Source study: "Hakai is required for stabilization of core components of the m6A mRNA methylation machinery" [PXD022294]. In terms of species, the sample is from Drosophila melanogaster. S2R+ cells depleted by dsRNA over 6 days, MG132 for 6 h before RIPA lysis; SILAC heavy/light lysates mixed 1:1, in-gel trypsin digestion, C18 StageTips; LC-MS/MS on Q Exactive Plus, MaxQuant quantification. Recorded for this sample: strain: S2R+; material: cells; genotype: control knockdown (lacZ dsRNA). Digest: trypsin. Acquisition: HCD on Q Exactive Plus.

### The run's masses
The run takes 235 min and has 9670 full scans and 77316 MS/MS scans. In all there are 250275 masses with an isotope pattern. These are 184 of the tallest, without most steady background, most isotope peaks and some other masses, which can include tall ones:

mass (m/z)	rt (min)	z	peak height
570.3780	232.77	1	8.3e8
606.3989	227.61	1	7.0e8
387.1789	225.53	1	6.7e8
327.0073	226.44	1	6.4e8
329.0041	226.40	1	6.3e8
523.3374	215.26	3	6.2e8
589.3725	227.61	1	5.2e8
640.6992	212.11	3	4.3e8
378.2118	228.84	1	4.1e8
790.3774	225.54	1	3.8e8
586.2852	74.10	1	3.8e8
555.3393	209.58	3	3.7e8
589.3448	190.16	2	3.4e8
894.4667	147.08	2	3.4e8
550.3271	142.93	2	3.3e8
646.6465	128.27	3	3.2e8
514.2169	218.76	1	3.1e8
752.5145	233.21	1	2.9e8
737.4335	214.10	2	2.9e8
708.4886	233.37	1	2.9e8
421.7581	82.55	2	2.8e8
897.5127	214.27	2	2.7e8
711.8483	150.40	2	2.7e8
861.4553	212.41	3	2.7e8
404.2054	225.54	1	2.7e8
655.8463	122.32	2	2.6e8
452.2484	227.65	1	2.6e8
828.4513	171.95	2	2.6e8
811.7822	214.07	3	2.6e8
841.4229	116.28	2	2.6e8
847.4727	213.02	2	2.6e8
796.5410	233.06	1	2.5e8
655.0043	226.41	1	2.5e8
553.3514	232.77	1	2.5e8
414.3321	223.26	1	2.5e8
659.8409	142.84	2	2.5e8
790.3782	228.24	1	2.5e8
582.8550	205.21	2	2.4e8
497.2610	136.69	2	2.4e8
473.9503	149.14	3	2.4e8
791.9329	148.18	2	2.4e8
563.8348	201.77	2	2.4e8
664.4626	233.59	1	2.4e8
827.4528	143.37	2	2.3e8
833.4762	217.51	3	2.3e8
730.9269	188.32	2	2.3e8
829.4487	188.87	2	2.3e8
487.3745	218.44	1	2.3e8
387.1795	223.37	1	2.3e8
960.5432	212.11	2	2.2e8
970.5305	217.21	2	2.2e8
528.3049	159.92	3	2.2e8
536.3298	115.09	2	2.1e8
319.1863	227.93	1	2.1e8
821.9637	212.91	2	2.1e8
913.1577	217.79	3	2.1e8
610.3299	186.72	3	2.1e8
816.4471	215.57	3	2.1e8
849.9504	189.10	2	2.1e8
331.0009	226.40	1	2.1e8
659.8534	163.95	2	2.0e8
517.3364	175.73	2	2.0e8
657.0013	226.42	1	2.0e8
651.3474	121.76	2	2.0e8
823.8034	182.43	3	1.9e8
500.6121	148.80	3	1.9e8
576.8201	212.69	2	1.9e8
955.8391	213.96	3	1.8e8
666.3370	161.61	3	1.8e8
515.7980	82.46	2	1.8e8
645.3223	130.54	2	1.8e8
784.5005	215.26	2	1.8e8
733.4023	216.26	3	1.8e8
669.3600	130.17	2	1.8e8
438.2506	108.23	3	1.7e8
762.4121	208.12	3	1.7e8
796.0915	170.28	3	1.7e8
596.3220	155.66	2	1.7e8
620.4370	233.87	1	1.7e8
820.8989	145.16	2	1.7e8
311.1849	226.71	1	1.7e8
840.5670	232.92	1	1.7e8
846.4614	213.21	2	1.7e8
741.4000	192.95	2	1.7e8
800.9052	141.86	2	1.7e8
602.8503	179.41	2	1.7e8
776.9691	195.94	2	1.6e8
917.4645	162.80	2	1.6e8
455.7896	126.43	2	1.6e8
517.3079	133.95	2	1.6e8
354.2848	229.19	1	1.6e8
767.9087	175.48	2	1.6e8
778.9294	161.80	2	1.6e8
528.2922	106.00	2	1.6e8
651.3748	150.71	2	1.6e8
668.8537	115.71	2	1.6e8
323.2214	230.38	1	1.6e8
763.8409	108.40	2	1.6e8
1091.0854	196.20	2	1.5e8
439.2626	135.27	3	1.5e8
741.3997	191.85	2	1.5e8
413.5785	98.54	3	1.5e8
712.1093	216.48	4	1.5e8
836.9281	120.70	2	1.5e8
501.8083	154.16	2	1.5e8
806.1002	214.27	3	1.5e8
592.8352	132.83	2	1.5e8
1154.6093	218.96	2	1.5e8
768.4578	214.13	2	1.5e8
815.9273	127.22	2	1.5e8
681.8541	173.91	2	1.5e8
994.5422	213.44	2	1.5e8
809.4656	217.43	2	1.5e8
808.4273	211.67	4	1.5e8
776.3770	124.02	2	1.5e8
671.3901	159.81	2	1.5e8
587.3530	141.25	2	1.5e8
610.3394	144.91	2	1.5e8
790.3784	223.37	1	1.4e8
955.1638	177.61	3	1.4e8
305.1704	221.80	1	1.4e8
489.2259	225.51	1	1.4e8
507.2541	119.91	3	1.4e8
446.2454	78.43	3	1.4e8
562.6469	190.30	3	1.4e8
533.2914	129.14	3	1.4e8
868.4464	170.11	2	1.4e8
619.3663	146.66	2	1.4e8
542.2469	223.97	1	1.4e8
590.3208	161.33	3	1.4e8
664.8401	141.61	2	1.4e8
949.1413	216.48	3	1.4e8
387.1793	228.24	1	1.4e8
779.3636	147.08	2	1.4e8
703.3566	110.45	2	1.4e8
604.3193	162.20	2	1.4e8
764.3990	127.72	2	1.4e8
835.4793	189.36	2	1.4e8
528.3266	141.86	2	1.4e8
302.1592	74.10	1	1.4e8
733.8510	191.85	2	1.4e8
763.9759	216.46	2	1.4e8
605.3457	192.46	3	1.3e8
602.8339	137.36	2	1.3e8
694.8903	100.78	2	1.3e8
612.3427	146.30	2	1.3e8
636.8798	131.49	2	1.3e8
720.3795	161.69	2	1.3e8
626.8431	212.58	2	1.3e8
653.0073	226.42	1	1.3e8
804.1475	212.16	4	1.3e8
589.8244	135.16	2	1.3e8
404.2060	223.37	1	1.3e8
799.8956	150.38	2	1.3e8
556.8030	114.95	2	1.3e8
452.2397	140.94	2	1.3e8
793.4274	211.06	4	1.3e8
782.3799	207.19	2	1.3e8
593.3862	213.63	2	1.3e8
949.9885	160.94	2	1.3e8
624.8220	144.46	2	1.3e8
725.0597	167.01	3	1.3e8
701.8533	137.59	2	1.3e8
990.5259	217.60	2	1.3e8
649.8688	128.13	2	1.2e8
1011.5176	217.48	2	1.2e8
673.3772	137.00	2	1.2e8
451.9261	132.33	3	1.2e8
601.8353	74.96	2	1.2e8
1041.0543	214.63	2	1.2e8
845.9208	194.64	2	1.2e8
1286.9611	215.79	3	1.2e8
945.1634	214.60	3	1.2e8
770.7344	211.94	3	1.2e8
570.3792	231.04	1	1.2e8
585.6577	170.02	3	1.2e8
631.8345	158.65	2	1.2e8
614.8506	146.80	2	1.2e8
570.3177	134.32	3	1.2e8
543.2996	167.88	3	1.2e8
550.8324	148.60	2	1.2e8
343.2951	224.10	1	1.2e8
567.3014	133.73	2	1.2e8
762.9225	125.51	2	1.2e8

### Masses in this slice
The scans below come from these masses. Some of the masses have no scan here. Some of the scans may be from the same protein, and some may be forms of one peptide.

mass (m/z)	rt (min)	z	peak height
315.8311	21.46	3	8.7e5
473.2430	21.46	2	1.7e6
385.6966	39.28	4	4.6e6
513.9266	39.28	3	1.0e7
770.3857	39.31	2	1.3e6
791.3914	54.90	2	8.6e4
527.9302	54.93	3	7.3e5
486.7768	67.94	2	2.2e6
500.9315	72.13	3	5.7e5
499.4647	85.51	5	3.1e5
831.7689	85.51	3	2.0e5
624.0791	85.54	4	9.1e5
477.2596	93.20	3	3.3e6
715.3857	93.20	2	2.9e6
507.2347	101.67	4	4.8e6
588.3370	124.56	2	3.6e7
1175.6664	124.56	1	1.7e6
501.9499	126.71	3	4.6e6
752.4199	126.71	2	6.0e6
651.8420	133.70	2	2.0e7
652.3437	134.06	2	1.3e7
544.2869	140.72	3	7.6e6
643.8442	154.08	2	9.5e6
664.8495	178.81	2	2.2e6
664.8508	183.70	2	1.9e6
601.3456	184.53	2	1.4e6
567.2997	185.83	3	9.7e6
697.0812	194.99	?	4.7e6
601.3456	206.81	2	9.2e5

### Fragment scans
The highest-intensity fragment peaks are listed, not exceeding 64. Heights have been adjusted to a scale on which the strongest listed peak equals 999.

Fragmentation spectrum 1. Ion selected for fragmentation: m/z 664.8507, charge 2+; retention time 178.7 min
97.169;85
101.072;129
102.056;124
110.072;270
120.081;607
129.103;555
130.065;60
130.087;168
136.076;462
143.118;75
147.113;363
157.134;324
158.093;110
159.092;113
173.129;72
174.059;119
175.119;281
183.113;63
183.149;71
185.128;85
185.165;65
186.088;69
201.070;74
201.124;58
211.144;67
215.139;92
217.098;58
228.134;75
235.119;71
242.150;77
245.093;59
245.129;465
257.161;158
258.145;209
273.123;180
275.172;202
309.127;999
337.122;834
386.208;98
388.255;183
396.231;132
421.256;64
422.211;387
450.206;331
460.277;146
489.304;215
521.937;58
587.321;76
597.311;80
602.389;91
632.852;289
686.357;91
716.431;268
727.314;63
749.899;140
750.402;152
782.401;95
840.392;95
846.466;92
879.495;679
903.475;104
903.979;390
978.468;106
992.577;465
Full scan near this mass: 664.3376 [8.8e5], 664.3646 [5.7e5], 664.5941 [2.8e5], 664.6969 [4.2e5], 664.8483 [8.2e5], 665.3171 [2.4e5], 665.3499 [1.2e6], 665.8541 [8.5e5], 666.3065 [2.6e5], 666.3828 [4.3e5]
Assigned peaks: [(147.113, "y1+"), (275.172, "y2+"), (388.255, "y3+"), (489.304, "y4+"), (602.389, "y5+"), (716.431, "y6+"), (879.495, "y7+"), (992.577, "y8+"), (174.059, "b1+"), (337.122, "b2+"), (450.206, "b3+"), (727.314, "b5+"), (840.392, "b6+"), (129.103, "y1-H2O+"), (130.087, "y1-NH3+"), (257.161, "y2-H2O+"), (258.145, "y2-NH3+"), (309.127, "a2+"), (422.211, "a3+"), (215.139, "int. LT"), (228.134, "int. NL"), (242.150, "int. LQ"), (101.072, "imm(Q)"), (136.076, "imm(Y)")]
Proposed peptides:
* (+42.01)-MYLYNLTLQK, 99%

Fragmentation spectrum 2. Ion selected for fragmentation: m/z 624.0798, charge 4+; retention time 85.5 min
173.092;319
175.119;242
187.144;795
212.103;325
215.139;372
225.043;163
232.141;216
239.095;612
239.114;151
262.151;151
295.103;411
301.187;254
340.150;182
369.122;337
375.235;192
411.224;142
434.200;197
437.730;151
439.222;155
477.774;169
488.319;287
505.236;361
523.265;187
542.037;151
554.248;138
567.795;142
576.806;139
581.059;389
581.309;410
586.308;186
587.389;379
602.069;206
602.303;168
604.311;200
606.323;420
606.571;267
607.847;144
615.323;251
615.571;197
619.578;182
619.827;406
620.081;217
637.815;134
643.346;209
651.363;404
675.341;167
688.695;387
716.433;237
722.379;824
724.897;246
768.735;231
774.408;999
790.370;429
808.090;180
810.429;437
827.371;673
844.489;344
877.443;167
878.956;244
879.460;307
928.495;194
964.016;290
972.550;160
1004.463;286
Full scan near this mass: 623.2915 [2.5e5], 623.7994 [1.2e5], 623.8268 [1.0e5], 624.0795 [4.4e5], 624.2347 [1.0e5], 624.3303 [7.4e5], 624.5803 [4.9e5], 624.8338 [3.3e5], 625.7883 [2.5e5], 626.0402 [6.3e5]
Assigned peaks: [(175.119, "y1+"), (262.151, "y2+"), (375.235, "y3+"), (488.319, "y4+"), (587.389, "y5+"), (716.433, "y6+"), (844.489, "y7+"), (972.550, "y8+"), (607.847, "y11++"), (651.363, "y12++"), (724.897, "y13++"), (810.429, "y15++"), (878.956, "y16++"), (586.308, "y16+++"), (928.495, "y17++"), (964.016, "y18++"), (688.695, "y19+++"), (722.379, "y20+++"), (774.408, "y22+++"), (581.059, "y22++++"), (808.090, "y23+++"), (606.323, "y23++++"), (173.092, "b2+"), (437.730, "b9++"), (523.265, "b11++"), (477.774, "y8-H2O++"), (212.103, "b3-H2O+"), (619.578, "p-H2O++++"), (619.827, "p-NH3++++"), (239.114, "int. TH"), (581.309, "y22++++ isotope"), (606.571, "y23++++ isotope"), (620.081, "p-NH3++++ isotope"), (879.460, "y16++ isotope")]
Proposed peptides:
* ATGVTHAVHGNFSGGKQQEVLLSR, 99%

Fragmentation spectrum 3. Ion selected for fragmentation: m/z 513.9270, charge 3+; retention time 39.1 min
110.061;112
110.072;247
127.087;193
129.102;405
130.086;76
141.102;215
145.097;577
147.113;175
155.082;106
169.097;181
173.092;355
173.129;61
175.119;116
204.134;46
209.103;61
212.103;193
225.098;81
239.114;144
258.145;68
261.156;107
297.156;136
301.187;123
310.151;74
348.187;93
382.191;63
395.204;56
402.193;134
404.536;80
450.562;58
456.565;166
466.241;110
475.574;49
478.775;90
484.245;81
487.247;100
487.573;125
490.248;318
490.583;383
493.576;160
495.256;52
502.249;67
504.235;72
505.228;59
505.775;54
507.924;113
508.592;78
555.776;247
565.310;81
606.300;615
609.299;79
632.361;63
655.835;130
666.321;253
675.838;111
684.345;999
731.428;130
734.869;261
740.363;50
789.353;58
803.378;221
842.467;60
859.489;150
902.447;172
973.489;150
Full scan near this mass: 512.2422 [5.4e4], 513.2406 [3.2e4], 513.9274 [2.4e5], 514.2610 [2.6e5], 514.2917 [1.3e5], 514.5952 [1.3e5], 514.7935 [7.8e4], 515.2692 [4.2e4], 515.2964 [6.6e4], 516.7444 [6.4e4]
Relative to scan 2, the neutral mass is about 953.53 Da lighter. Shared peaks include scan 2's b2+. Moved by the same mass, divided by the ion's charge: that scan's y16++ to 402.193 (y8++ here), y18++ to 487.247 (y10++ here), y22+++ to 456.565 (y14+++ here), y23+++ to 490.248 (y15+++ here).
Assigned peaks: [(147.113, "y1+"), (204.134, "y2+"), (261.156, "y3+"), (348.187, "y4+"), (495.256, "y5+"), (609.299, "y6+"), (666.321, "y7+"), (803.378, "y8+"), (402.193, "y8++"), (902.447, "y9+"), (973.489, "y10+"), (487.247, "y10++"), (555.776, "y11++"), (606.300, "y12++"), (655.835, "y13++"), (684.345, "y14++"), (456.565, "y14+++"), (734.869, "y15++"), (490.248, "y15+++"), (173.092, "b2+"), (466.241, "b10++"), (129.102, "y1-H2O+"), (130.086, "y1-NH3+"), (675.838, "y14-NH3++"), (155.082, "b2-H2O+"), (212.103, "b3-H2O+"), (145.097, "a2+"), (507.924, "p-H2O+++"), (209.103, "int. HA"), (239.114, "int. TH"), (258.145, "int. TGV"), (310.151, "int. THA"), (395.204, "int. GVTH"), (110.072, "imm(H)"), (490.583, "y15+++ isotope")]
Proposed peptides:
* ATGVTHAVHGNFSGGK, 99%

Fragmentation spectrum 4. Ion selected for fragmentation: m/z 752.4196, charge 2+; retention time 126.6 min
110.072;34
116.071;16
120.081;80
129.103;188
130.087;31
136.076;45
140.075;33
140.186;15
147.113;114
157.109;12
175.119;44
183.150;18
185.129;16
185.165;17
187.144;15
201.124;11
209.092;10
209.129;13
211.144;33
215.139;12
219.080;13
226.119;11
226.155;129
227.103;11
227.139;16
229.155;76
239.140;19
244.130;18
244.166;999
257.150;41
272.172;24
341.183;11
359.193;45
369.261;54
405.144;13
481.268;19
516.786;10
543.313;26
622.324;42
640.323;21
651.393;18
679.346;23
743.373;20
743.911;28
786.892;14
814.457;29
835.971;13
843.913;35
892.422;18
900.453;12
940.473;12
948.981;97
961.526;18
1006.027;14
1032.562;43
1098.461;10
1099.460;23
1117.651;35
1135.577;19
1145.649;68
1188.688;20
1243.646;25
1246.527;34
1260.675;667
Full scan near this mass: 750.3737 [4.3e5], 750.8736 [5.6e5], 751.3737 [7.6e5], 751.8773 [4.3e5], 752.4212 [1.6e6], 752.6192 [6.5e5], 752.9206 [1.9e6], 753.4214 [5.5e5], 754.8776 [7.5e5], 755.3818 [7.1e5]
Assigned peaks: [(147.113, "y1+"), (244.166, "y2+"), (359.193, "y3+"), (543.313, "y5+"), (1135.577, "y10+"), (369.261, "b3+"), (651.393, "b6+"), (814.457, "b7+"), (961.526, "b8+"), (481.268, "b8++"), (1032.562, "b9+"), (516.786, "b9++"), (1145.649, "b10+"), (1260.675, "b11+"), (129.103, "y1-H2O+"), (130.087, "y1-NH3+"), (226.155, "y2-H2O+"), (227.139, "y2-NH3+"), (341.183, "y3-H2O+"), (1243.646, "b11-NH3+"), (622.324, "b11-NH3++"), (1117.651, "a10+"), (743.911, "p-NH3++"), (185.129, "int. AI"), (120.081, "imm(F)"), (136.076, "imm(Y)")]
Proposed peptides:
* RIVPGQYFAIDPK, 99%

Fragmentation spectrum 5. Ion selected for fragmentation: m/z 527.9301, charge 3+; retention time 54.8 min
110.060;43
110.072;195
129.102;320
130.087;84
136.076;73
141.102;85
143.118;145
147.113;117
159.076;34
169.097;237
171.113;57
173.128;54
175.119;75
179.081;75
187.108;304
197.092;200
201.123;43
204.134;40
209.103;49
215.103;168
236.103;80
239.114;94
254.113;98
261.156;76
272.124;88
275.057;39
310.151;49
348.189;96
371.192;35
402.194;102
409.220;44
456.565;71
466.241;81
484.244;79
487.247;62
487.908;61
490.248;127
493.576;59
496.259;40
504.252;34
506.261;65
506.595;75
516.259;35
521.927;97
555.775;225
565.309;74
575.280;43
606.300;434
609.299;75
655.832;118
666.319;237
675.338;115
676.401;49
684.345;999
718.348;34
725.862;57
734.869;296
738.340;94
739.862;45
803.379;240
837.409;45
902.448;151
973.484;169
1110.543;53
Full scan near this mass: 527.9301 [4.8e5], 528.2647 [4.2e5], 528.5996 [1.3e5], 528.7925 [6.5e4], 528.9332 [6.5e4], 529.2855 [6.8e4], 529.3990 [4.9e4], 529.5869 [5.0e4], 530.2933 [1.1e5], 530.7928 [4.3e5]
Relative to scan 3, the neutral mass is about 42.01 Da heavier. Shared peaks include that scan's y9+, y11++, y12++, y13++, y14++, y14+++, y15++ and y15+++. Moved by the same mass, divided by the ion's charge: that scan's b2+ to 215.103, b10++ to 487.247.
Assigned peaks: [(147.113, "y1+"), (204.134, "y2+"), (261.156, "y3+"), (348.189, "y4+"), (666.319, "y7+"), (803.379, "y8+"), (402.194, "y8++"), (902.448, "y9+"), (1110.543, "y11+"), (555.775, "y11++"), (606.300, "y12++"), (655.832, "y13++"), (684.345, "y14++"), (456.565, "y14+++"), (734.869, "y15++"), (490.248, "y15+++"), (215.103, "b2+"), (272.124, "b3+"), (371.192, "b4+"), (609.299, "b6+"), (973.484, "b10+"), (487.247, "b10++"), (129.102, "y1-H2O+"), (130.087, "y1-NH3+"), (675.338, "y14-H2O++"), (725.862, "y15-H2O++"), (197.092, "b2-H2O+"), (254.113, "b3-H2O+"), (187.108, "a2+"), (521.927, "p-H2O+++"), (143.118, "int. AV-CO"), (159.076, "int. TG"), (171.113, "int. AV"), (173.128, "int. VT-CO"), (201.123, "int. VT"), (209.103, "int. HA"), (239.114, "int. TH"), (310.151, "int. THA"), (409.220, "int. VTHA"), (110.072, "imm(H)")]
Proposed peptides:
* (+42.01)-ATGVTHAVHGNFSGGK, 85%

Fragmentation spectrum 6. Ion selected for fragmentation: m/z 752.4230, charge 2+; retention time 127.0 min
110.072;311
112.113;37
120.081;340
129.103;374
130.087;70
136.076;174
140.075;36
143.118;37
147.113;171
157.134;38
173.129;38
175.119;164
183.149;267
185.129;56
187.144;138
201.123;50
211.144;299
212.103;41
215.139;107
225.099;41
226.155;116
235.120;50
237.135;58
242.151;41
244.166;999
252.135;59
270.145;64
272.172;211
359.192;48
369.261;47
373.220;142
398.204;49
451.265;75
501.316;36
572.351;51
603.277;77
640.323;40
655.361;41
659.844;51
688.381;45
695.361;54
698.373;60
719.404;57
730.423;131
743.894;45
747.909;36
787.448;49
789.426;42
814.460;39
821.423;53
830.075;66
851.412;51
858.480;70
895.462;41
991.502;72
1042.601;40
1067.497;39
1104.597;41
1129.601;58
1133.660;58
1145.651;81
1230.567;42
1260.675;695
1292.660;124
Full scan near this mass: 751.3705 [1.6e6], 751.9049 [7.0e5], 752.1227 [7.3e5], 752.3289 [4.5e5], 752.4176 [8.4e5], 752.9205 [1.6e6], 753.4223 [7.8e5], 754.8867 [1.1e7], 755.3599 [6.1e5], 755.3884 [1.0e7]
Same precursor as scan 4 and at about the same time. The peaks in common include that scan's b3+, b7+, b10+, b11+, y1+, y2+ and y3+.
Assigned peaks: [(147.113, "y1+"), (244.166, "y2+"), (359.192, "y3+"), (369.261, "b3+"), (814.460, "b7+"), (1145.651, "b10+"), (1260.675, "b11+"), (129.103, "y1-H2O+"), (130.087, "y1-NH3+"), (226.155, "y2-H2O+"), (120.081, "imm(F)"), (136.076, "imm(Y)")]
Proposed peptides:
* RIVPGQYFAIDPK, 90%

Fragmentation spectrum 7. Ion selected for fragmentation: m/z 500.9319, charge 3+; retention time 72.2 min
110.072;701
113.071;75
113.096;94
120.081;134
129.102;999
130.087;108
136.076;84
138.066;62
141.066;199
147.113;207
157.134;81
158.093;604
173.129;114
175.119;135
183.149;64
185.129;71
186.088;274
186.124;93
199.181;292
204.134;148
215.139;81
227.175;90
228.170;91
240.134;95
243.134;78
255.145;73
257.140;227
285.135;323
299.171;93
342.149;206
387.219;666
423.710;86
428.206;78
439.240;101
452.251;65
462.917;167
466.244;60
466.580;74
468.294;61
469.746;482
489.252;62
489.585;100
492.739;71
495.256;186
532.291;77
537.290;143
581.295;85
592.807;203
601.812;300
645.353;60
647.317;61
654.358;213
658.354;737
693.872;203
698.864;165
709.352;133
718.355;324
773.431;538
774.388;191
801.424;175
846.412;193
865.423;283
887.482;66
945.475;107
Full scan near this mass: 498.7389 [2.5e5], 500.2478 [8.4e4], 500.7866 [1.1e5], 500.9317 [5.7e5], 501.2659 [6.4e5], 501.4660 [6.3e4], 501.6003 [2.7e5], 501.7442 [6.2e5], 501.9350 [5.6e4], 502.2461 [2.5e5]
Assigned peaks: [(147.113, "y1+"), (204.134, "y2+"), (452.251, "y4+"), (581.295, "y5+"), (709.352, "y6+"), (846.412, "y7+"), (423.710, "y7++"), (945.475, "y8+"), (537.290, "y9++"), (601.812, "y10++"), (658.354, "y11++"), (439.240, "y11+++"), (693.872, "y12++"), (462.917, "y12+++"), (186.088, "b2+"), (299.171, "b3+"), (129.102, "y1-H2O+"), (130.087, "y1-NH3+"), (186.124, "y2-H2O+"), (592.807, "y10-H2O++"), (158.093, "a2+"), (495.256, "p-NH3+++"), (110.072, "imm(H)"), (120.081, "imm(F)")]
Proposed peptides:
* NALEKVHQETFGK, 99%
Apparently also in the isolation window: HFADM(+15.99)LPR, charge 2, m/z 501.74; its peaks: y1+ 175.119, b2+ 285.135, y4+ 532.291, y5+ 647.317, y6+ 718.355, y7+ 865.423

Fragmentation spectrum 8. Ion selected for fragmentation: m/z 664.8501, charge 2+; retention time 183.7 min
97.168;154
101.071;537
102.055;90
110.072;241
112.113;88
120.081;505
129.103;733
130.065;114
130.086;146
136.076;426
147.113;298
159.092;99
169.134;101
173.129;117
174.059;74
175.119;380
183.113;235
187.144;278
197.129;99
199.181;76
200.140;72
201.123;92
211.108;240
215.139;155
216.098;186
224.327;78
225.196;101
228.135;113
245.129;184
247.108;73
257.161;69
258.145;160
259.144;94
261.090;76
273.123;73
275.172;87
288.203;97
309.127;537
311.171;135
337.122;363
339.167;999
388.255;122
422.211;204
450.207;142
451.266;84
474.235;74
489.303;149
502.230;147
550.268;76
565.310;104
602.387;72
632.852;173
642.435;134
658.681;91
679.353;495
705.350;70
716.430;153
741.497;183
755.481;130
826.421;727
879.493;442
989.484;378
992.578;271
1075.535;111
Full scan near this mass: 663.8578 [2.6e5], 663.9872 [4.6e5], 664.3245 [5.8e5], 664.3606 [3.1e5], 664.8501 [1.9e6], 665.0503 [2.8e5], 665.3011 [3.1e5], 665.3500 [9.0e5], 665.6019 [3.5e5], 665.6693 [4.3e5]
The same precursor as scan 1, but 5 min later. The peaks in common include that scan's y1+, y2+, y3+, y4+, y5+, y6+, y7+ and y8+.
Assigned peaks: [(147.113, "y1+"), (275.172, "y2+"), (388.255, "y3+"), (489.303, "y4+"), (602.387, "y5+"), (716.430, "y6+"), (879.493, "y7+"), (992.578, "y8+"), (174.059, "b1+"), (337.122, "b2+"), (450.207, "b3+"), (129.103, "y1-H2O+"), (130.086, "y1-NH3+"), (257.161, "y2-H2O+"), (258.145, "y2-NH3+"), (309.127, "a2+"), (422.211, "a3+"), (101.071, "imm(Q)"), (136.076, "imm(Y)")]
Proposed peptides:
* (+42.01)-MYLYNLTLQK, 99%

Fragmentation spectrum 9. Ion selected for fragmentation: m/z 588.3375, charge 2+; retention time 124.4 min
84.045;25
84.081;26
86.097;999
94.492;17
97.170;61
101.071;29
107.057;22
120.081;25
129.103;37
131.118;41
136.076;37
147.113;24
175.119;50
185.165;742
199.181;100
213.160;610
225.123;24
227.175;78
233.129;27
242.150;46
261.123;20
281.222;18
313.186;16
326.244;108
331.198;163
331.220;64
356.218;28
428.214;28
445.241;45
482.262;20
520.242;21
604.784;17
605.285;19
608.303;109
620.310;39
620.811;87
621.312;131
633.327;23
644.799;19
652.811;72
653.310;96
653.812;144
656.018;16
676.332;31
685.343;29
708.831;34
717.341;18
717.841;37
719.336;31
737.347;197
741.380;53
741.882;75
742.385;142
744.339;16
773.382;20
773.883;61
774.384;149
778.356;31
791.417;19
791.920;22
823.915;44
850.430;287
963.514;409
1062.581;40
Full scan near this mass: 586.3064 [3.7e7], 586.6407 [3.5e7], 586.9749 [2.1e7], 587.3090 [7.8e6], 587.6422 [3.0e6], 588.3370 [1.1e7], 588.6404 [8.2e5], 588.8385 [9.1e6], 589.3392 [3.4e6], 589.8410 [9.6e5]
Assigned peaks: [(147.113, "y1+"), (331.198, "y3+"), (445.241, "y4+"), (608.303, "y5+"), (737.347, "y6+"), (850.430, "y7+"), (963.514, "y8+"), (482.262, "y8++"), (1062.581, "y9+"), (213.160, "b2+"), (326.244, "b3+"), (129.103, "y1-H2O+"), (313.186, "y3-H2O+"), (428.214, "y4-NH3+"), (719.336, "y6-H2O+"), (185.165, "a2+"), (199.181, "int. IL-CO"), (227.175, "int. IL"), (356.218, "int. ILE"), (520.242, "int. LEYN"), (84.045, "imm(E-H2O)"), (84.081, "imm(K-NH3)"), (86.097, "imm(L/I)"), (136.076, "imm(Y)")]
Proposed peptides:
* IVILEYNPSK, 99%

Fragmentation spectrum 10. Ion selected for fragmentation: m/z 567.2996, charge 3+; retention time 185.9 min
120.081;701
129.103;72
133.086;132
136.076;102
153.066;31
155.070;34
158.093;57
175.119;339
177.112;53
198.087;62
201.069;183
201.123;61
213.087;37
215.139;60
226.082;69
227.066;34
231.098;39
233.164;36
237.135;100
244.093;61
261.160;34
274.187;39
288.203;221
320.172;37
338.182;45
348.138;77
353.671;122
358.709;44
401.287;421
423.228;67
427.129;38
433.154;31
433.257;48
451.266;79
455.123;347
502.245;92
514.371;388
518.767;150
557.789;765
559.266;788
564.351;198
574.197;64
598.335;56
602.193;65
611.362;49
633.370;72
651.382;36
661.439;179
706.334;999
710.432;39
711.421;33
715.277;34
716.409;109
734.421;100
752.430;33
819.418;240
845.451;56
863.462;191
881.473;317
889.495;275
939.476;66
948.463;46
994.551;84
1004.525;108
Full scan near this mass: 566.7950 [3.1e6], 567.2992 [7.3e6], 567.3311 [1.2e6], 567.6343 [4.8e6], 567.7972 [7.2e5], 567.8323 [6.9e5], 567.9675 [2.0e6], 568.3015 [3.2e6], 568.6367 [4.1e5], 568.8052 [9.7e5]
Assigned peaks: [(175.119, "y1+"), (274.187, "y2+"), (502.245, "y3+"), (559.266, "y4+"), (706.334, "y5+"), (353.671, "y5++"), (819.418, "y6+"), (948.463, "y7+"), (237.135, "b2+"), (338.182, "b3+"), (451.266, "b4+"), (564.351, "b5+"), (651.382, "b6+"), (752.430, "b7+"), (881.473, "b8+"), (994.551, "b9+"), (158.093, "y1-NH3+"), (320.172, "b3-H2O+"), (433.257, "b4-H2O+"), (633.370, "b6-H2O+"), (734.421, "b7-H2O+"), (863.462, "b8-H2O+"), (201.123, "int. LS"), (213.087, "int. TE-H2O"), (215.139, "int. TL"), (231.098, "int. TE"), (233.164, "int. IF-CO"), (261.160, "int. IF"), (433.154, "int. FGC(+125.05)"), (120.081, "imm(F)")]
Proposed peptides:
* VHTLLSTEIFGC(+125.05)VR, 99%

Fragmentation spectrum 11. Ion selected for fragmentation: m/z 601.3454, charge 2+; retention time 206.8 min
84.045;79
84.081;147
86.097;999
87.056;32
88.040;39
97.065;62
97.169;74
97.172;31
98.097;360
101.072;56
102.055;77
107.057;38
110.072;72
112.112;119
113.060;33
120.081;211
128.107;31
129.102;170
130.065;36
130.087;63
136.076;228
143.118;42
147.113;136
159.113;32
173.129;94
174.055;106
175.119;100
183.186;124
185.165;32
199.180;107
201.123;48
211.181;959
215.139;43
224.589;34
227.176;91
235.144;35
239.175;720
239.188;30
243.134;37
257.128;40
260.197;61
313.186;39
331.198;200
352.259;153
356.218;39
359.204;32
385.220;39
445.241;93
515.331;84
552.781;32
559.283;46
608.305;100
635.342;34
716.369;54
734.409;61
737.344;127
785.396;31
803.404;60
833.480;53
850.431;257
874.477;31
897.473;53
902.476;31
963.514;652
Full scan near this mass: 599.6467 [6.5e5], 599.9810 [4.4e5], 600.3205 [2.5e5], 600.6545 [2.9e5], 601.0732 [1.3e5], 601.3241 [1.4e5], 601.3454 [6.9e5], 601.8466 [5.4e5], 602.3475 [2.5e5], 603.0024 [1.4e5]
Relative to scan 9, the neutral mass is about 26.02 Da heavier. Recurring here: scan 9's y1+, y3+, y4+, y5+, y6+, y7+ and y8+. Shifted by that mass: scan 9's b2+ to 239.175, b3+ to 352.259.
Assigned peaks: [(147.113, "y1+"), (331.198, "y3+"), (445.241, "y4+"), (608.305, "y5+"), (737.344, "y6+"), (850.431, "y7+"), (963.514, "y8+"), (239.175, "b2+"), (352.259, "b3+"), (129.102, "y1-H2O+"), (130.087, "y1-NH3+"), (313.186, "y3-H2O+"), (112.112, "a1+"), (211.181, "a2+"), (199.180, "int. IL-CO"), (215.139, "int. LE-CO"), (227.176, "int. IL"), (243.134, "int. LE"), (356.218, "int. ILE"), (84.045, "imm(E-H2O)"), (84.081, "imm(K-NH3)"), (86.097, "imm(L/I)"), (87.056, "imm(N)"), (102.055, "imm(E)"), (136.076, "imm(Y)")]
Proposed peptides:
* (+26.02)-IVILEYNPSK, 80%

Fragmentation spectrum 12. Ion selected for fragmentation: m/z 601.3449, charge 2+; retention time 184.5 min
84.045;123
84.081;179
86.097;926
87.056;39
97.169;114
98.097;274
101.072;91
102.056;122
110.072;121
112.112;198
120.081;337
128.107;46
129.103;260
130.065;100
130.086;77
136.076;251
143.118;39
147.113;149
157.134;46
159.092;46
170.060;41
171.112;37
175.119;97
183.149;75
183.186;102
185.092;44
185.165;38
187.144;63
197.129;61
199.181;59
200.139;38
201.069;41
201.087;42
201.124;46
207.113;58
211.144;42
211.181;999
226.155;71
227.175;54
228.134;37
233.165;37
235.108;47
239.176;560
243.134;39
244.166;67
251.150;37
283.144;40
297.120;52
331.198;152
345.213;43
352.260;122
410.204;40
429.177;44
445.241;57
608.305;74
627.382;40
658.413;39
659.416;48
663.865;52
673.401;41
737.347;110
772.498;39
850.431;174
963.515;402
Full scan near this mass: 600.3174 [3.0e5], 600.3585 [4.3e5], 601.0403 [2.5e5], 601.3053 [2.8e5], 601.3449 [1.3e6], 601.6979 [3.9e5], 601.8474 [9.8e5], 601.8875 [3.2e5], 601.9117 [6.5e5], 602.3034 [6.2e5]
Against scan 9, this peptide measures about 26.01 Da heavier. The peaks in common include scan 9's y1+, y3+, y4+, y5+, y6+, y7+ and y8+. Shifted by that mass: that scan's b2+ to 239.176, b3+ to 352.260.
Assigned peaks: [(147.113, "y1+"), (331.198, "y3+"), (445.241, "y4+"), (608.305, "y5+"), (737.347, "y6+"), (850.431, "y7+"), (963.515, "y8+"), (239.176, "b2+"), (352.260, "b3+"), (129.103, "y1-H2O+"), (130.086, "y1-NH3+"), (112.112, "a1+"), (211.181, "a2+"), (185.092, "int. PS"), (199.181, "int. IL-CO"), (227.175, "int. IL"), (243.134, "int. LE"), (84.045, "imm(E-H2O)"), (84.081, "imm(K-NH3)"), (86.097, "imm(L/I)"), (87.056, "imm(N)"), (102.056, "imm(E)"), (136.076, "imm(Y)")]
Proposed peptides:
* (+26.02)-IVILEYNPSK, 80%

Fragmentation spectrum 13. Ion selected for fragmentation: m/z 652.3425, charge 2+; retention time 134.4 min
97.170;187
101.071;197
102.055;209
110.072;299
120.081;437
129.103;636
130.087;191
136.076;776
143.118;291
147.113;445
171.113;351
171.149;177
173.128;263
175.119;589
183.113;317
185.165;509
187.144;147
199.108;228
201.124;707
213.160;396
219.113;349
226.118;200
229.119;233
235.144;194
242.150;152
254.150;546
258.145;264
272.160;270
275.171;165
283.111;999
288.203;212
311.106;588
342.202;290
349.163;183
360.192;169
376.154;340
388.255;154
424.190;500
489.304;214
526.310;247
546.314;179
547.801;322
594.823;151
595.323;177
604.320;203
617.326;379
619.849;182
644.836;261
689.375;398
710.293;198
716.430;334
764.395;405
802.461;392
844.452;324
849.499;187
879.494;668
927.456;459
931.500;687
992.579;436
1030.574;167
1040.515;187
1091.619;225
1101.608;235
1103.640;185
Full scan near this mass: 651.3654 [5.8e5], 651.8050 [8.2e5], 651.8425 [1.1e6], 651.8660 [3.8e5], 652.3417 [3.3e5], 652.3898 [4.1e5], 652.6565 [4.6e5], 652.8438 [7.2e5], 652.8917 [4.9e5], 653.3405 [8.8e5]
Assigned peaks: [(147.113, "y1+"), (275.171, "y2+"), (388.255, "y3+"), (489.304, "y4+"), (716.430, "y6+"), (879.494, "y7+"), (992.579, "y8+"), (311.106, "b2+"), (424.190, "b3+"), (129.103, "y1-H2O+"), (130.087, "y1-NH3+"), (258.145, "y2-NH3+"), (360.192, "b3-CH4SO+"), (283.111, "a2+"), (101.071, "imm(Q)"), (136.076, "imm(Y)")]
Proposed peptides:
* M(+15.99)YLYNLTLQK picked at isotope +1, 99%

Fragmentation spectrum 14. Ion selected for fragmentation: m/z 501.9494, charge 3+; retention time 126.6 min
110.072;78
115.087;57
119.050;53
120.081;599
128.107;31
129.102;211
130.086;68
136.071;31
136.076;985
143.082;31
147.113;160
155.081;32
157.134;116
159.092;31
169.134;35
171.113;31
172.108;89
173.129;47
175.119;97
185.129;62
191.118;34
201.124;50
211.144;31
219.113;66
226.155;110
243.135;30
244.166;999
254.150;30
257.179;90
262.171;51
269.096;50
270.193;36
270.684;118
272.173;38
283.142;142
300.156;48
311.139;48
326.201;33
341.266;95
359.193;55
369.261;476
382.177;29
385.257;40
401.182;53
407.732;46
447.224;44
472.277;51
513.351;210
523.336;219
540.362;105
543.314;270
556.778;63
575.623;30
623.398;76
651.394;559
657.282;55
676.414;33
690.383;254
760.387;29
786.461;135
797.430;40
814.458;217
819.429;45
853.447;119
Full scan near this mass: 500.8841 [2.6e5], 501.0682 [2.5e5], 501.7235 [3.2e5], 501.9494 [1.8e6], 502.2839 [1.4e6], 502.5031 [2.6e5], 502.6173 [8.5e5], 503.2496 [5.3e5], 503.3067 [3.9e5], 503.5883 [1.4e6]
Same neutral mass as scan 4, at another charge and at about the same time. Shared peaks include that scan's b3+, b6+, b7+, y1+, y2+, y3+ and y5+.
Assigned peaks: [(147.113, "y1+"), (244.166, "y2+"), (359.193, "y3+"), (472.277, "y4+"), (543.314, "y5+"), (690.383, "y6+"), (853.447, "y7+"), (270.193, "b2+"), (369.261, "b3+"), (523.336, "b5+"), (262.171, "b5++"), (651.394, "b6+"), (326.201, "b6++"), (814.458, "b7+"), (407.732, "b7++"), (129.102, "y1-H2O+"), (130.086, "y1-NH3+"), (226.155, "y2-H2O+"), (797.430, "b7-NH3+"), (341.266, "a3+"), (623.398, "a6+"), (786.461, "a7+"), (155.081, "int. PG"), (157.134, "int. AI-CO"), (185.129, "int. AI"), (191.118, "int. FA-CO"), (219.113, "int. FA"), (254.150, "int. VPG"), (283.142, "int. PGQ"), (300.156, "int. AID"), (311.139, "int. YF"), (382.177, "int. YFA"), (447.224, "int. FAID"), (120.081, "imm(F)"), (136.076, "imm(Y)")]
Proposed peptides:
* RIVPGQYFAIDPK, 99%

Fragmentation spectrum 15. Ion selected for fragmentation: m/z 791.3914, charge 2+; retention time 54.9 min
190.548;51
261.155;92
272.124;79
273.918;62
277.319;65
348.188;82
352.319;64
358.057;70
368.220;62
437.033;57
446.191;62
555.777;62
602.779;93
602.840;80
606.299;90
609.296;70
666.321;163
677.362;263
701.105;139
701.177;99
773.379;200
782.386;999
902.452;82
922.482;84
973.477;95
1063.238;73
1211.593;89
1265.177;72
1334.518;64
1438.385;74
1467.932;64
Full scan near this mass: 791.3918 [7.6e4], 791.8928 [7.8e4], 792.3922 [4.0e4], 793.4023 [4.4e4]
The same neutral mass as scan 5, at another charge and at about the same time. Shared peaks include that scan's b6+, b10+, y3+, y4+, y7+, y9+, y11++ and y12++.
Assigned peaks: [(261.155, "y3+"), (348.188, "y4+"), (666.321, "y7+"), (902.452, "y9+"), (555.777, "y11++"), (1211.593, "y12+"), (606.299, "y12++"), (272.124, "b3+"), (609.296, "b6+"), (973.477, "b10+"), (782.386, "p-H2O++")]
Proposed peptides:
* (+42.01)-ATGVTHAVHGNFSGGK, 85%

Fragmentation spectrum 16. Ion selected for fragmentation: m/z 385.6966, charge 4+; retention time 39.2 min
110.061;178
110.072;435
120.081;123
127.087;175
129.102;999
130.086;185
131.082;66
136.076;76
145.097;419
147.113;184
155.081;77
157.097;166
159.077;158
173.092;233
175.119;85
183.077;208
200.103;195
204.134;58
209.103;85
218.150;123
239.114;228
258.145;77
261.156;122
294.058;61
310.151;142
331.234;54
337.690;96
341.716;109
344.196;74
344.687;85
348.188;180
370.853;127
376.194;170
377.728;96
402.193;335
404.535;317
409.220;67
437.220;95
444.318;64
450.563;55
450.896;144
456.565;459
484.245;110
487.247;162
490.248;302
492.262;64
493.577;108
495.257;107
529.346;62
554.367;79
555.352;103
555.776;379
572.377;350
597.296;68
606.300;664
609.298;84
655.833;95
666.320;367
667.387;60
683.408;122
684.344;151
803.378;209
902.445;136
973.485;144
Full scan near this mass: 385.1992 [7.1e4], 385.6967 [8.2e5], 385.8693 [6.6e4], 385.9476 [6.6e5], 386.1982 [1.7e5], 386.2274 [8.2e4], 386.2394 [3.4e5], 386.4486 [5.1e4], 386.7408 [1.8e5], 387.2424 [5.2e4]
Same neutral mass as scan 3, at another charge and at about the same time. Recurring here: scan 3's y10+, y10++, y11++, y12++, y13++, y14++, y14+++ and y15+++.
Assigned peaks: [(147.113, "y1+"), (204.134, "y2+"), (261.156, "y3+"), (131.082, "y3++"), (348.188, "y4+"), (495.257, "y5+"), (609.298, "y6+"), (666.320, "y7+"), (803.378, "y8+"), (402.193, "y8++"), (902.445, "y9+"), (973.485, "y10+"), (487.247, "y10++"), (555.776, "y11++"), (370.853, "y11+++"), (606.300, "y12++"), (404.535, "y12+++"), (655.833, "y13++"), (684.344, "y14++"), (456.565, "y14+++"), (490.248, "y15+++"), (173.092, "b2+"), (129.102, "y1-H2O+"), (130.086, "y1-NH3+"), (597.296, "y12-H2O++"), (155.081, "b2-H2O+"), (145.097, "a2+"), (157.097, "int. GV"), (159.077, "int. TG"), (209.103, "int. HA"), (239.114, "int. TH"), (258.145, "int. TGV"), (310.151, "int. THA"), (409.220, "int. VTHA"), (110.072, "imm(H)"), (120.081, "imm(F)")]
Proposed peptides:
* ATGVTHAVHGNFSGGK, 99%

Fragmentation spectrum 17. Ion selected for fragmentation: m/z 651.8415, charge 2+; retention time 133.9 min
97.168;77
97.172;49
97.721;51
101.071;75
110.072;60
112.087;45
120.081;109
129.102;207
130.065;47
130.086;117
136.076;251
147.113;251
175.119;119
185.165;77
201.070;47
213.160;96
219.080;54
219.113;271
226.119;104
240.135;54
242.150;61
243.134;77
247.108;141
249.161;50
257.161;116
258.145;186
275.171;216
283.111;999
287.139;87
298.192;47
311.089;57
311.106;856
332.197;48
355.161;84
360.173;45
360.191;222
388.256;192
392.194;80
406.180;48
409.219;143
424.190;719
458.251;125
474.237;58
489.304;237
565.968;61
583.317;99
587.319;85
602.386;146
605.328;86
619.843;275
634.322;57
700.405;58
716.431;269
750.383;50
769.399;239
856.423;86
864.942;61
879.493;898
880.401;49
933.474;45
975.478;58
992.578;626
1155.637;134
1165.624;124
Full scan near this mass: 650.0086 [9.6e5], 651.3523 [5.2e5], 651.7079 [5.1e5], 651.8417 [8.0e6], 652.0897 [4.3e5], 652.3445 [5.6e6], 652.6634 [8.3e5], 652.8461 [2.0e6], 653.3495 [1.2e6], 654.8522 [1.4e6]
Relative to scan 8, the neutral mass is about 26.02 Da lighter. The peaks in common include that scan's y1+, y2+, y3+, y4+, y5+, y6+, y7+ and y8+. Moved by the same mass: scan 8's b2+ to 311.106, b3+ to 424.190.
Assigned peaks: [(147.113, "y1+"), (275.171, "y2+"), (388.256, "y3+"), (489.304, "y4+"), (602.386, "y5+"), (716.431, "y6+"), (879.493, "y7+"), (992.578, "y8+"), (1155.637, "y9+"), (311.106, "b2+"), (424.190, "b3+"), (129.102, "y1-H2O+"), (130.086, "y1-NH3+"), (257.161, "y2-H2O+"), (258.145, "y2-NH3+"), (247.108, "b2-CH4SO+"), (360.191, "b3-CH4SO+"), (406.180, "b3-H2O+"), (750.383, "b6-CH4SO+"), (283.111, "a2+"), (619.843, "p-CH4SO++"), (242.150, "int. LQ"), (101.071, "imm(Q)"), (136.076, "imm(Y)")]
Proposed peptides:
* M(+15.99)YLYNLTLQK, 99%

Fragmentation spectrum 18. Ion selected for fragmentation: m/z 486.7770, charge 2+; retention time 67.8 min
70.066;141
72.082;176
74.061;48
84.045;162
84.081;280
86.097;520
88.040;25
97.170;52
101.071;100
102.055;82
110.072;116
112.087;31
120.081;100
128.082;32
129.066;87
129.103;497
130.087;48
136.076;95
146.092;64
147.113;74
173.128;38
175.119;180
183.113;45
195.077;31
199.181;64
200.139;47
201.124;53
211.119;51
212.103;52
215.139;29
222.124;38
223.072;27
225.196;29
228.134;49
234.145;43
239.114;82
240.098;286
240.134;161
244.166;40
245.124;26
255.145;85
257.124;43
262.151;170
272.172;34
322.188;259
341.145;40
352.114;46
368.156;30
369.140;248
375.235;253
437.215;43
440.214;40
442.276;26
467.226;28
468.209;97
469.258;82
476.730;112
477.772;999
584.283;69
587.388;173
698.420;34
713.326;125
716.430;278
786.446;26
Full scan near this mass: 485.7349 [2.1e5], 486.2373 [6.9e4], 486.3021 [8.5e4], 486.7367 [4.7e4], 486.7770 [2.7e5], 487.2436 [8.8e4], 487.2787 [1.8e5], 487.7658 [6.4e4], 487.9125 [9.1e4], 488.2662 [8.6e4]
Relative to scan 2, the neutral mass is about 1520.75 Da lighter. The peaks in common include that scan's y1+, y2+, y3+, y5+ and y6+.
Assigned peaks: [(175.119, "y1+"), (262.151, "y2+"), (375.235, "y3+"), (587.388, "y5+"), (716.430, "y6+"), (257.124, "b2+"), (245.124, "y2-NH3+"), (698.420, "y6-H2O+"), (239.114, "b2-H2O+"), (240.098, "b2-NH3+"), (368.156, "b3-H2O+"), (369.140, "b3-NH3+"), (467.226, "b4-H2O+"), (468.209, "b4-NH3+"), (101.071, "a1+"), (477.772, "p-H2O++"), (173.128, "int. LS-CO"), (183.113, "int. LS-H2O"), (201.124, "int. LS"), (72.082, "imm(V)"), (84.045, "imm(E-H2O)"), (86.097, "imm(L/I)"), (102.055, "imm(E)"), (112.087, "imm(R-NH3)")]
Proposed peptides:
* QQEVLLSR, 99%

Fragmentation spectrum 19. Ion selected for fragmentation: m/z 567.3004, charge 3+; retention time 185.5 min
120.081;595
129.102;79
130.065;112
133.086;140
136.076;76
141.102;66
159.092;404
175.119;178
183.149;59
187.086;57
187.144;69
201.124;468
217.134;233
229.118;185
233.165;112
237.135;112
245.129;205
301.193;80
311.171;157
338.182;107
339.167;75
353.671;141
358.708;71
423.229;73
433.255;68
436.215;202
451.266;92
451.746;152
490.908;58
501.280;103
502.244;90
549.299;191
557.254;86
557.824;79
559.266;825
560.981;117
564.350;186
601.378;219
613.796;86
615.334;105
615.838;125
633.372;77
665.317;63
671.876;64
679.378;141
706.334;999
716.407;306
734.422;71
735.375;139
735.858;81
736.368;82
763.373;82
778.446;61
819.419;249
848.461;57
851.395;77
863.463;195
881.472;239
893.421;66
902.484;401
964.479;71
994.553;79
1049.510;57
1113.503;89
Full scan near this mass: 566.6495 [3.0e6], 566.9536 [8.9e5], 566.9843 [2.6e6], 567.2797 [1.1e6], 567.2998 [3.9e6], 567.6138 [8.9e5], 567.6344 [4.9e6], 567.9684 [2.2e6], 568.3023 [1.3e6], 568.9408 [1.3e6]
The same precursor as scan 10 and at about the same time. The peaks in common include scan 10's b8+, b9+, y1+, y3+, y4+, y5+, y5++ and y6+.
Assigned peaks: [(175.119, "y1+"), (502.244, "y3+"), (559.266, "y4+"), (706.334, "y5+"), (353.671, "y5++"), (819.419, "y6+"), (1049.510, "y8+"), (237.135, "b2+"), (338.182, "b3+"), (451.266, "b4+"), (564.350, "b5+"), (881.472, "b8+"), (994.553, "b9+"), (433.255, "b4-H2O+"), (217.134, "b4-H2O++"), (633.372, "b6-H2O+"), (734.422, "b7-H2O+"), (863.463, "b8-H2O+"), (201.124, "int. LS"), (120.081, "imm(F)")]
Proposed peptides:
* VHTLLSTEIFGC(+125.05)VR, 99%

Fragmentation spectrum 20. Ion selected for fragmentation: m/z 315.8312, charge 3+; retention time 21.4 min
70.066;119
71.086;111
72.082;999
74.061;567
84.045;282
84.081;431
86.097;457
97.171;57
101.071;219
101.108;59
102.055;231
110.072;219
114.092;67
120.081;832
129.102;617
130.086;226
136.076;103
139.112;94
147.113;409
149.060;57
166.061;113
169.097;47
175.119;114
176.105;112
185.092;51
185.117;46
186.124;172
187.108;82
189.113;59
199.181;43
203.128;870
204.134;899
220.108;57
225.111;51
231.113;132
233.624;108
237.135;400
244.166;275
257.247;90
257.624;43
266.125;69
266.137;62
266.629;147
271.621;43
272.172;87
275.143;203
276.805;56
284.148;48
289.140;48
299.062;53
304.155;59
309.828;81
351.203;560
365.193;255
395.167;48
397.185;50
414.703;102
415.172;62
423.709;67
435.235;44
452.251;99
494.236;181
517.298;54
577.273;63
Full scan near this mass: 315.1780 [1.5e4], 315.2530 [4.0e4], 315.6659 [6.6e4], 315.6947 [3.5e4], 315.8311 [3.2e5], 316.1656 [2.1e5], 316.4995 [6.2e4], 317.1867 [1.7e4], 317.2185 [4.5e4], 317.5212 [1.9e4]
Against scan 7, this peptide measures about 555.30 Da lighter. Shared peaks include that scan's y1+, y2+, y4+ and y7++.
Assigned peaks: [(147.113, "y1+"), (74.061, "y1++"), (204.134, "y2+"), (351.203, "y3+"), (176.105, "y3++"), (452.251, "y4+"), (423.709, "y7++"), (237.135, "b2+"), (365.193, "b3+"), (494.236, "b4+"), (129.102, "y1-H2O+"), (130.086, "y1-NH3+"), (186.124, "y2-H2O+"), (187.108, "y2-NH3+"), (414.703, "y7-H2O++"), (577.273, "b5-H2O+"), (289.140, "b5-H2O++"), (309.828, "p-H2O+++"), (266.125, "int. HQ"), (395.167, "int. HQE"), (72.082, "imm(V)"), (84.045, "imm(E-H2O)"), (84.081, "imm(K-NH3)"), (101.071, "imm(Q)"), (101.108, "imm(K)"), (102.055, "imm(E)"), (110.072, "imm(H)"), (120.081, "imm(F)")]
Proposed peptides:
* VHQETFGK, 99%

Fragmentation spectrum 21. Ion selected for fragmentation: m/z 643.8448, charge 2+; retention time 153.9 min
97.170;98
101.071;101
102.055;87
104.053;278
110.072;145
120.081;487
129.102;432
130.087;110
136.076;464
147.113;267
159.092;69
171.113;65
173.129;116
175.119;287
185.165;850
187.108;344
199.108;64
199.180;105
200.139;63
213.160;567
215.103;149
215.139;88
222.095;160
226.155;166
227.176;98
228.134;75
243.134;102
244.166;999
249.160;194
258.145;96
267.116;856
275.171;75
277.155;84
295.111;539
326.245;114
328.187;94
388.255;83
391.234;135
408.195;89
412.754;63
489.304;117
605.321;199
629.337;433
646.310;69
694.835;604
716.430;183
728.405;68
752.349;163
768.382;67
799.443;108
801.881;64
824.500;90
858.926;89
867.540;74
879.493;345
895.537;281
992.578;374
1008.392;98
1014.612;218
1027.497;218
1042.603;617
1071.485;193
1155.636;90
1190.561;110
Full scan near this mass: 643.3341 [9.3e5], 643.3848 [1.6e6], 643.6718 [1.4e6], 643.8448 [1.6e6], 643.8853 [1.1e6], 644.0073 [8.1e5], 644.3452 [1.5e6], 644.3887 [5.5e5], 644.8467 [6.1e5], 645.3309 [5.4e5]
Against scan 17, this peptide measures about 15.99 Da lighter. Shared peaks include that scan's y1+, y2+, y3+, y4+, y6+, y7+, y8+ and y9+. Moved by the same mass: that scan's b2+ to 295.111, b3+ to 408.195.
Assigned peaks: [(147.113, "y1+"), (275.171, "y2+"), (388.255, "y3+"), (489.304, "y4+"), (716.430, "y6+"), (879.493, "y7+"), (992.578, "y8+"), (1155.636, "y9+"), (295.111, "b2+"), (408.195, "b3+"), (129.102, "y1-H2O+"), (130.087, "y1-NH3+"), (258.145, "y2-NH3+"), (267.116, "a2+"), (101.071, "imm(Q)"), (104.053, "imm(M)"), (136.076, "imm(Y)")]
Proposed peptides:
* MYLYNLTLQK, 99%

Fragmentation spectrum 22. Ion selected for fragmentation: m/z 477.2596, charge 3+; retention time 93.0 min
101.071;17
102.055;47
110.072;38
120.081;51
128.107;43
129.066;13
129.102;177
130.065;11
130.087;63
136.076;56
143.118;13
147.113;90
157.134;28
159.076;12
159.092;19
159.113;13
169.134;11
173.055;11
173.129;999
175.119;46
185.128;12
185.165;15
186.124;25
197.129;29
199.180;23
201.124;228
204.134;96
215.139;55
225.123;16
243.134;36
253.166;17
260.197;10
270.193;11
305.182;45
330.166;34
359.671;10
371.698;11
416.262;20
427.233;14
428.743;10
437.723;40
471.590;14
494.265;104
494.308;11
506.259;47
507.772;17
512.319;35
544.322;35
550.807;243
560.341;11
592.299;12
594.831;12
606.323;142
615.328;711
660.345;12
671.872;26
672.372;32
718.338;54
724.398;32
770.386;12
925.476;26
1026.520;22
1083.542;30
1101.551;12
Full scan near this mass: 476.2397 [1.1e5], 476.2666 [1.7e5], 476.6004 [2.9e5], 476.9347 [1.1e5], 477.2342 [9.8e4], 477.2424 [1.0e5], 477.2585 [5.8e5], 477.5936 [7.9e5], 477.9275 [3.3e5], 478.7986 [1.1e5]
Assigned peaks: [(147.113, "y1+"), (204.134, "y2+"), (305.182, "y3+"), (506.259, "y5+"), (718.338, "y7+"), (359.671, "y7++"), (437.723, "y8++"), (494.265, "y9++"), (550.807, "y10++"), (615.328, "y11++"), (671.872, "y12++"), (201.124, "b2+"), (330.166, "b3+"), (129.102, "y1-H2O+"), (130.087, "y1-NH3+"), (186.124, "y2-H2O+"), (606.323, "y11-H2O++"), (173.129, "a2+"), (471.590, "p-NH3+++"), (159.076, "int. TG"), (215.139, "int. LE-CO"), (225.123, "int. LE-H2O"), (243.134, "int. LE"), (270.193, "int. LR"), (512.319, "int. ELLR"), (102.055, "imm(E)"), (672.372, "y12++ isotope")]
Proposed peptides:
* SLELLRPDSNTGK, 99%

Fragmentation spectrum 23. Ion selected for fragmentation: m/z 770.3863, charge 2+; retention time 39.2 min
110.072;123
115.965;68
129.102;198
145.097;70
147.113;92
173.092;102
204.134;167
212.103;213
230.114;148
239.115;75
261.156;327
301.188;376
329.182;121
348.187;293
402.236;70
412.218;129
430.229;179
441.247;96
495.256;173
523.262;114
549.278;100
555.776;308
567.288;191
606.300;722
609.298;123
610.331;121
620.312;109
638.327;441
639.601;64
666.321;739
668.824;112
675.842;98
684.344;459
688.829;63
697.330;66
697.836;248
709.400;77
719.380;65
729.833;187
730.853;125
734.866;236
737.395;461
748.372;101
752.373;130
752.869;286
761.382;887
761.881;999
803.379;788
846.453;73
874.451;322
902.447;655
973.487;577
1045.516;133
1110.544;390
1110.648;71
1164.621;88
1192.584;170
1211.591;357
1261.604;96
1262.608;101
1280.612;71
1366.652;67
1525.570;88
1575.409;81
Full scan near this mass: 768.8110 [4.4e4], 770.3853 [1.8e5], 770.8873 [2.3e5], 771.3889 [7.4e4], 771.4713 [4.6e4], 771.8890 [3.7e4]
The same neutral mass as scan 16, in a different charge state and at about the same time. The peaks in common include that scan's y6+, y7+, y8+, y9+, y10+, y11++, y12++ and y14++.
Assigned peaks: [(147.113, "y1+"), (204.134, "y2+"), (261.156, "y3+"), (348.187, "y4+"), (495.256, "y5+"), (609.298, "y6+"), (666.321, "y7+"), (803.379, "y8+"), (902.447, "y9+"), (973.487, "y10+"), (1110.544, "y11+"), (555.776, "y11++"), (1211.591, "y12+"), (606.300, "y12++"), (684.344, "y14++"), (734.866, "y15++"), (173.092, "b2+"), (230.114, "b3+"), (329.182, "b4+"), (430.229, "b5+"), (567.288, "b6+"), (638.327, "b7+"), (737.395, "b8+"), (874.451, "b9+"), (1045.516, "b11+"), (523.262, "b11++"), (1192.584, "b12+"), (668.824, "b14++"), (697.330, "b15++"), (129.102, "y1-H2O+"), (212.103, "b3-H2O+"), (412.218, "b5-H2O+"), (549.278, "b6-H2O+"), (620.312, "b7-H2O+"), (719.380, "b8-H2O+"), (1261.604, "b13-H2O+"), (145.097, "a2+"), (301.188, "a4+"), (402.236, "a5+"), (610.331, "a7+"), (709.400, "a8+"), (846.453, "a9+"), (761.382, "p-H2O++"), (239.115, "int. TH"), (110.072, "imm(H)"), (761.881, "p-H2O++ isotope"), (1262.608, "b13-H2O+ isotope")]
Proposed peptides:
* ATGVTHAVHGNFSGGK, 99%

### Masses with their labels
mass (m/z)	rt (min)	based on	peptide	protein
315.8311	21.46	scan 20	VHQETFGK	Sf3b3
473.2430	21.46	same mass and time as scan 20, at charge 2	VHQETFGK	Sf3b3
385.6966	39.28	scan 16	ATGVTHAVHGNFSGGK	Sf3b3
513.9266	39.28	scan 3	ATGVTHAVHGNFSGGK	Sf3b3
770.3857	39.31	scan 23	ATGVTHAVHGNFSGGK	Sf3b3
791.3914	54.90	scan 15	(+42.01)-ATGVTHAVHGNFSGGK	Sf3b3
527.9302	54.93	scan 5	(+42.01)-ATGVTHAVHGNFSGGK	Sf3b3
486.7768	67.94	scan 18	QQEVLLSR	Sf3b3
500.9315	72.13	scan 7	NALEKVHQETFGK	Sf3b3
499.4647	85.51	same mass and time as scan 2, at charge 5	ATGVTHAVHGNFSGGKQQEVLLSR	Sf3b3
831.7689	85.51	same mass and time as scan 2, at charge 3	ATGVTHAVHGNFSGGKQQEVLLSR	Sf3b3
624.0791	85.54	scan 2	ATGVTHAVHGNFSGGKQQEVLLSR	Sf3b3
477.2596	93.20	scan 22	SLELLRPDSNTGK	Sf3b3
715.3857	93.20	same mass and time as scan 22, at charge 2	SLELLRPDSNTGK	Sf3b3
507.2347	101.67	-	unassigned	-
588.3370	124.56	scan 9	IVILEYNPSK	Sf3b3
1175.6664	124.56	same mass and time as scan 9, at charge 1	IVILEYNPSK	Sf3b3
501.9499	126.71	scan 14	RIVPGQYFAIDPK	Sf3b3
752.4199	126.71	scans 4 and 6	RIVPGQYFAIDPK	Sf3b3
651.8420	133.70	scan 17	M(+15.99)YLYNLTLQK	Sf3b3
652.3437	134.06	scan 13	M(+15.99)YLYNLTLQK picked at isotope +1	Sf3b3
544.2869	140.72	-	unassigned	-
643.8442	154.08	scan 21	MYLYNLTLQK	Sf3b3
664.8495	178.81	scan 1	(+42.01)-MYLYNLTLQK	Sf3b3
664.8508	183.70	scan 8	(+42.01)-MYLYNLTLQK	Sf3b3
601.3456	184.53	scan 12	(+26.02)-IVILEYNPSK (uncertain)	Sf3b3, if the peptide is right
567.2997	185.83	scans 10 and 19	VHTLLSTEIFGC(+125.05)VR	Sf3b3
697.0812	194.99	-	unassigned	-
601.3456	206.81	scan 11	(+26.02)-IVILEYNPSK (uncertain)	Sf3b3, if the peptide is right

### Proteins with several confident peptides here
- Scans 1, 2, 3, 4, 5, 6, 7, 8, 9, 10, 13, 14, 15, 16, 17, 18, 19, 20, 21, 22 and 23: 10 peptides of Splicing factor 3B subunit 3 (Sf3b3, Q9W0M7). These scans cover residues 1-34, 37-63, 87-109 and 114-126 of its 1227 residues. Scans 11 and 12 may belong here too.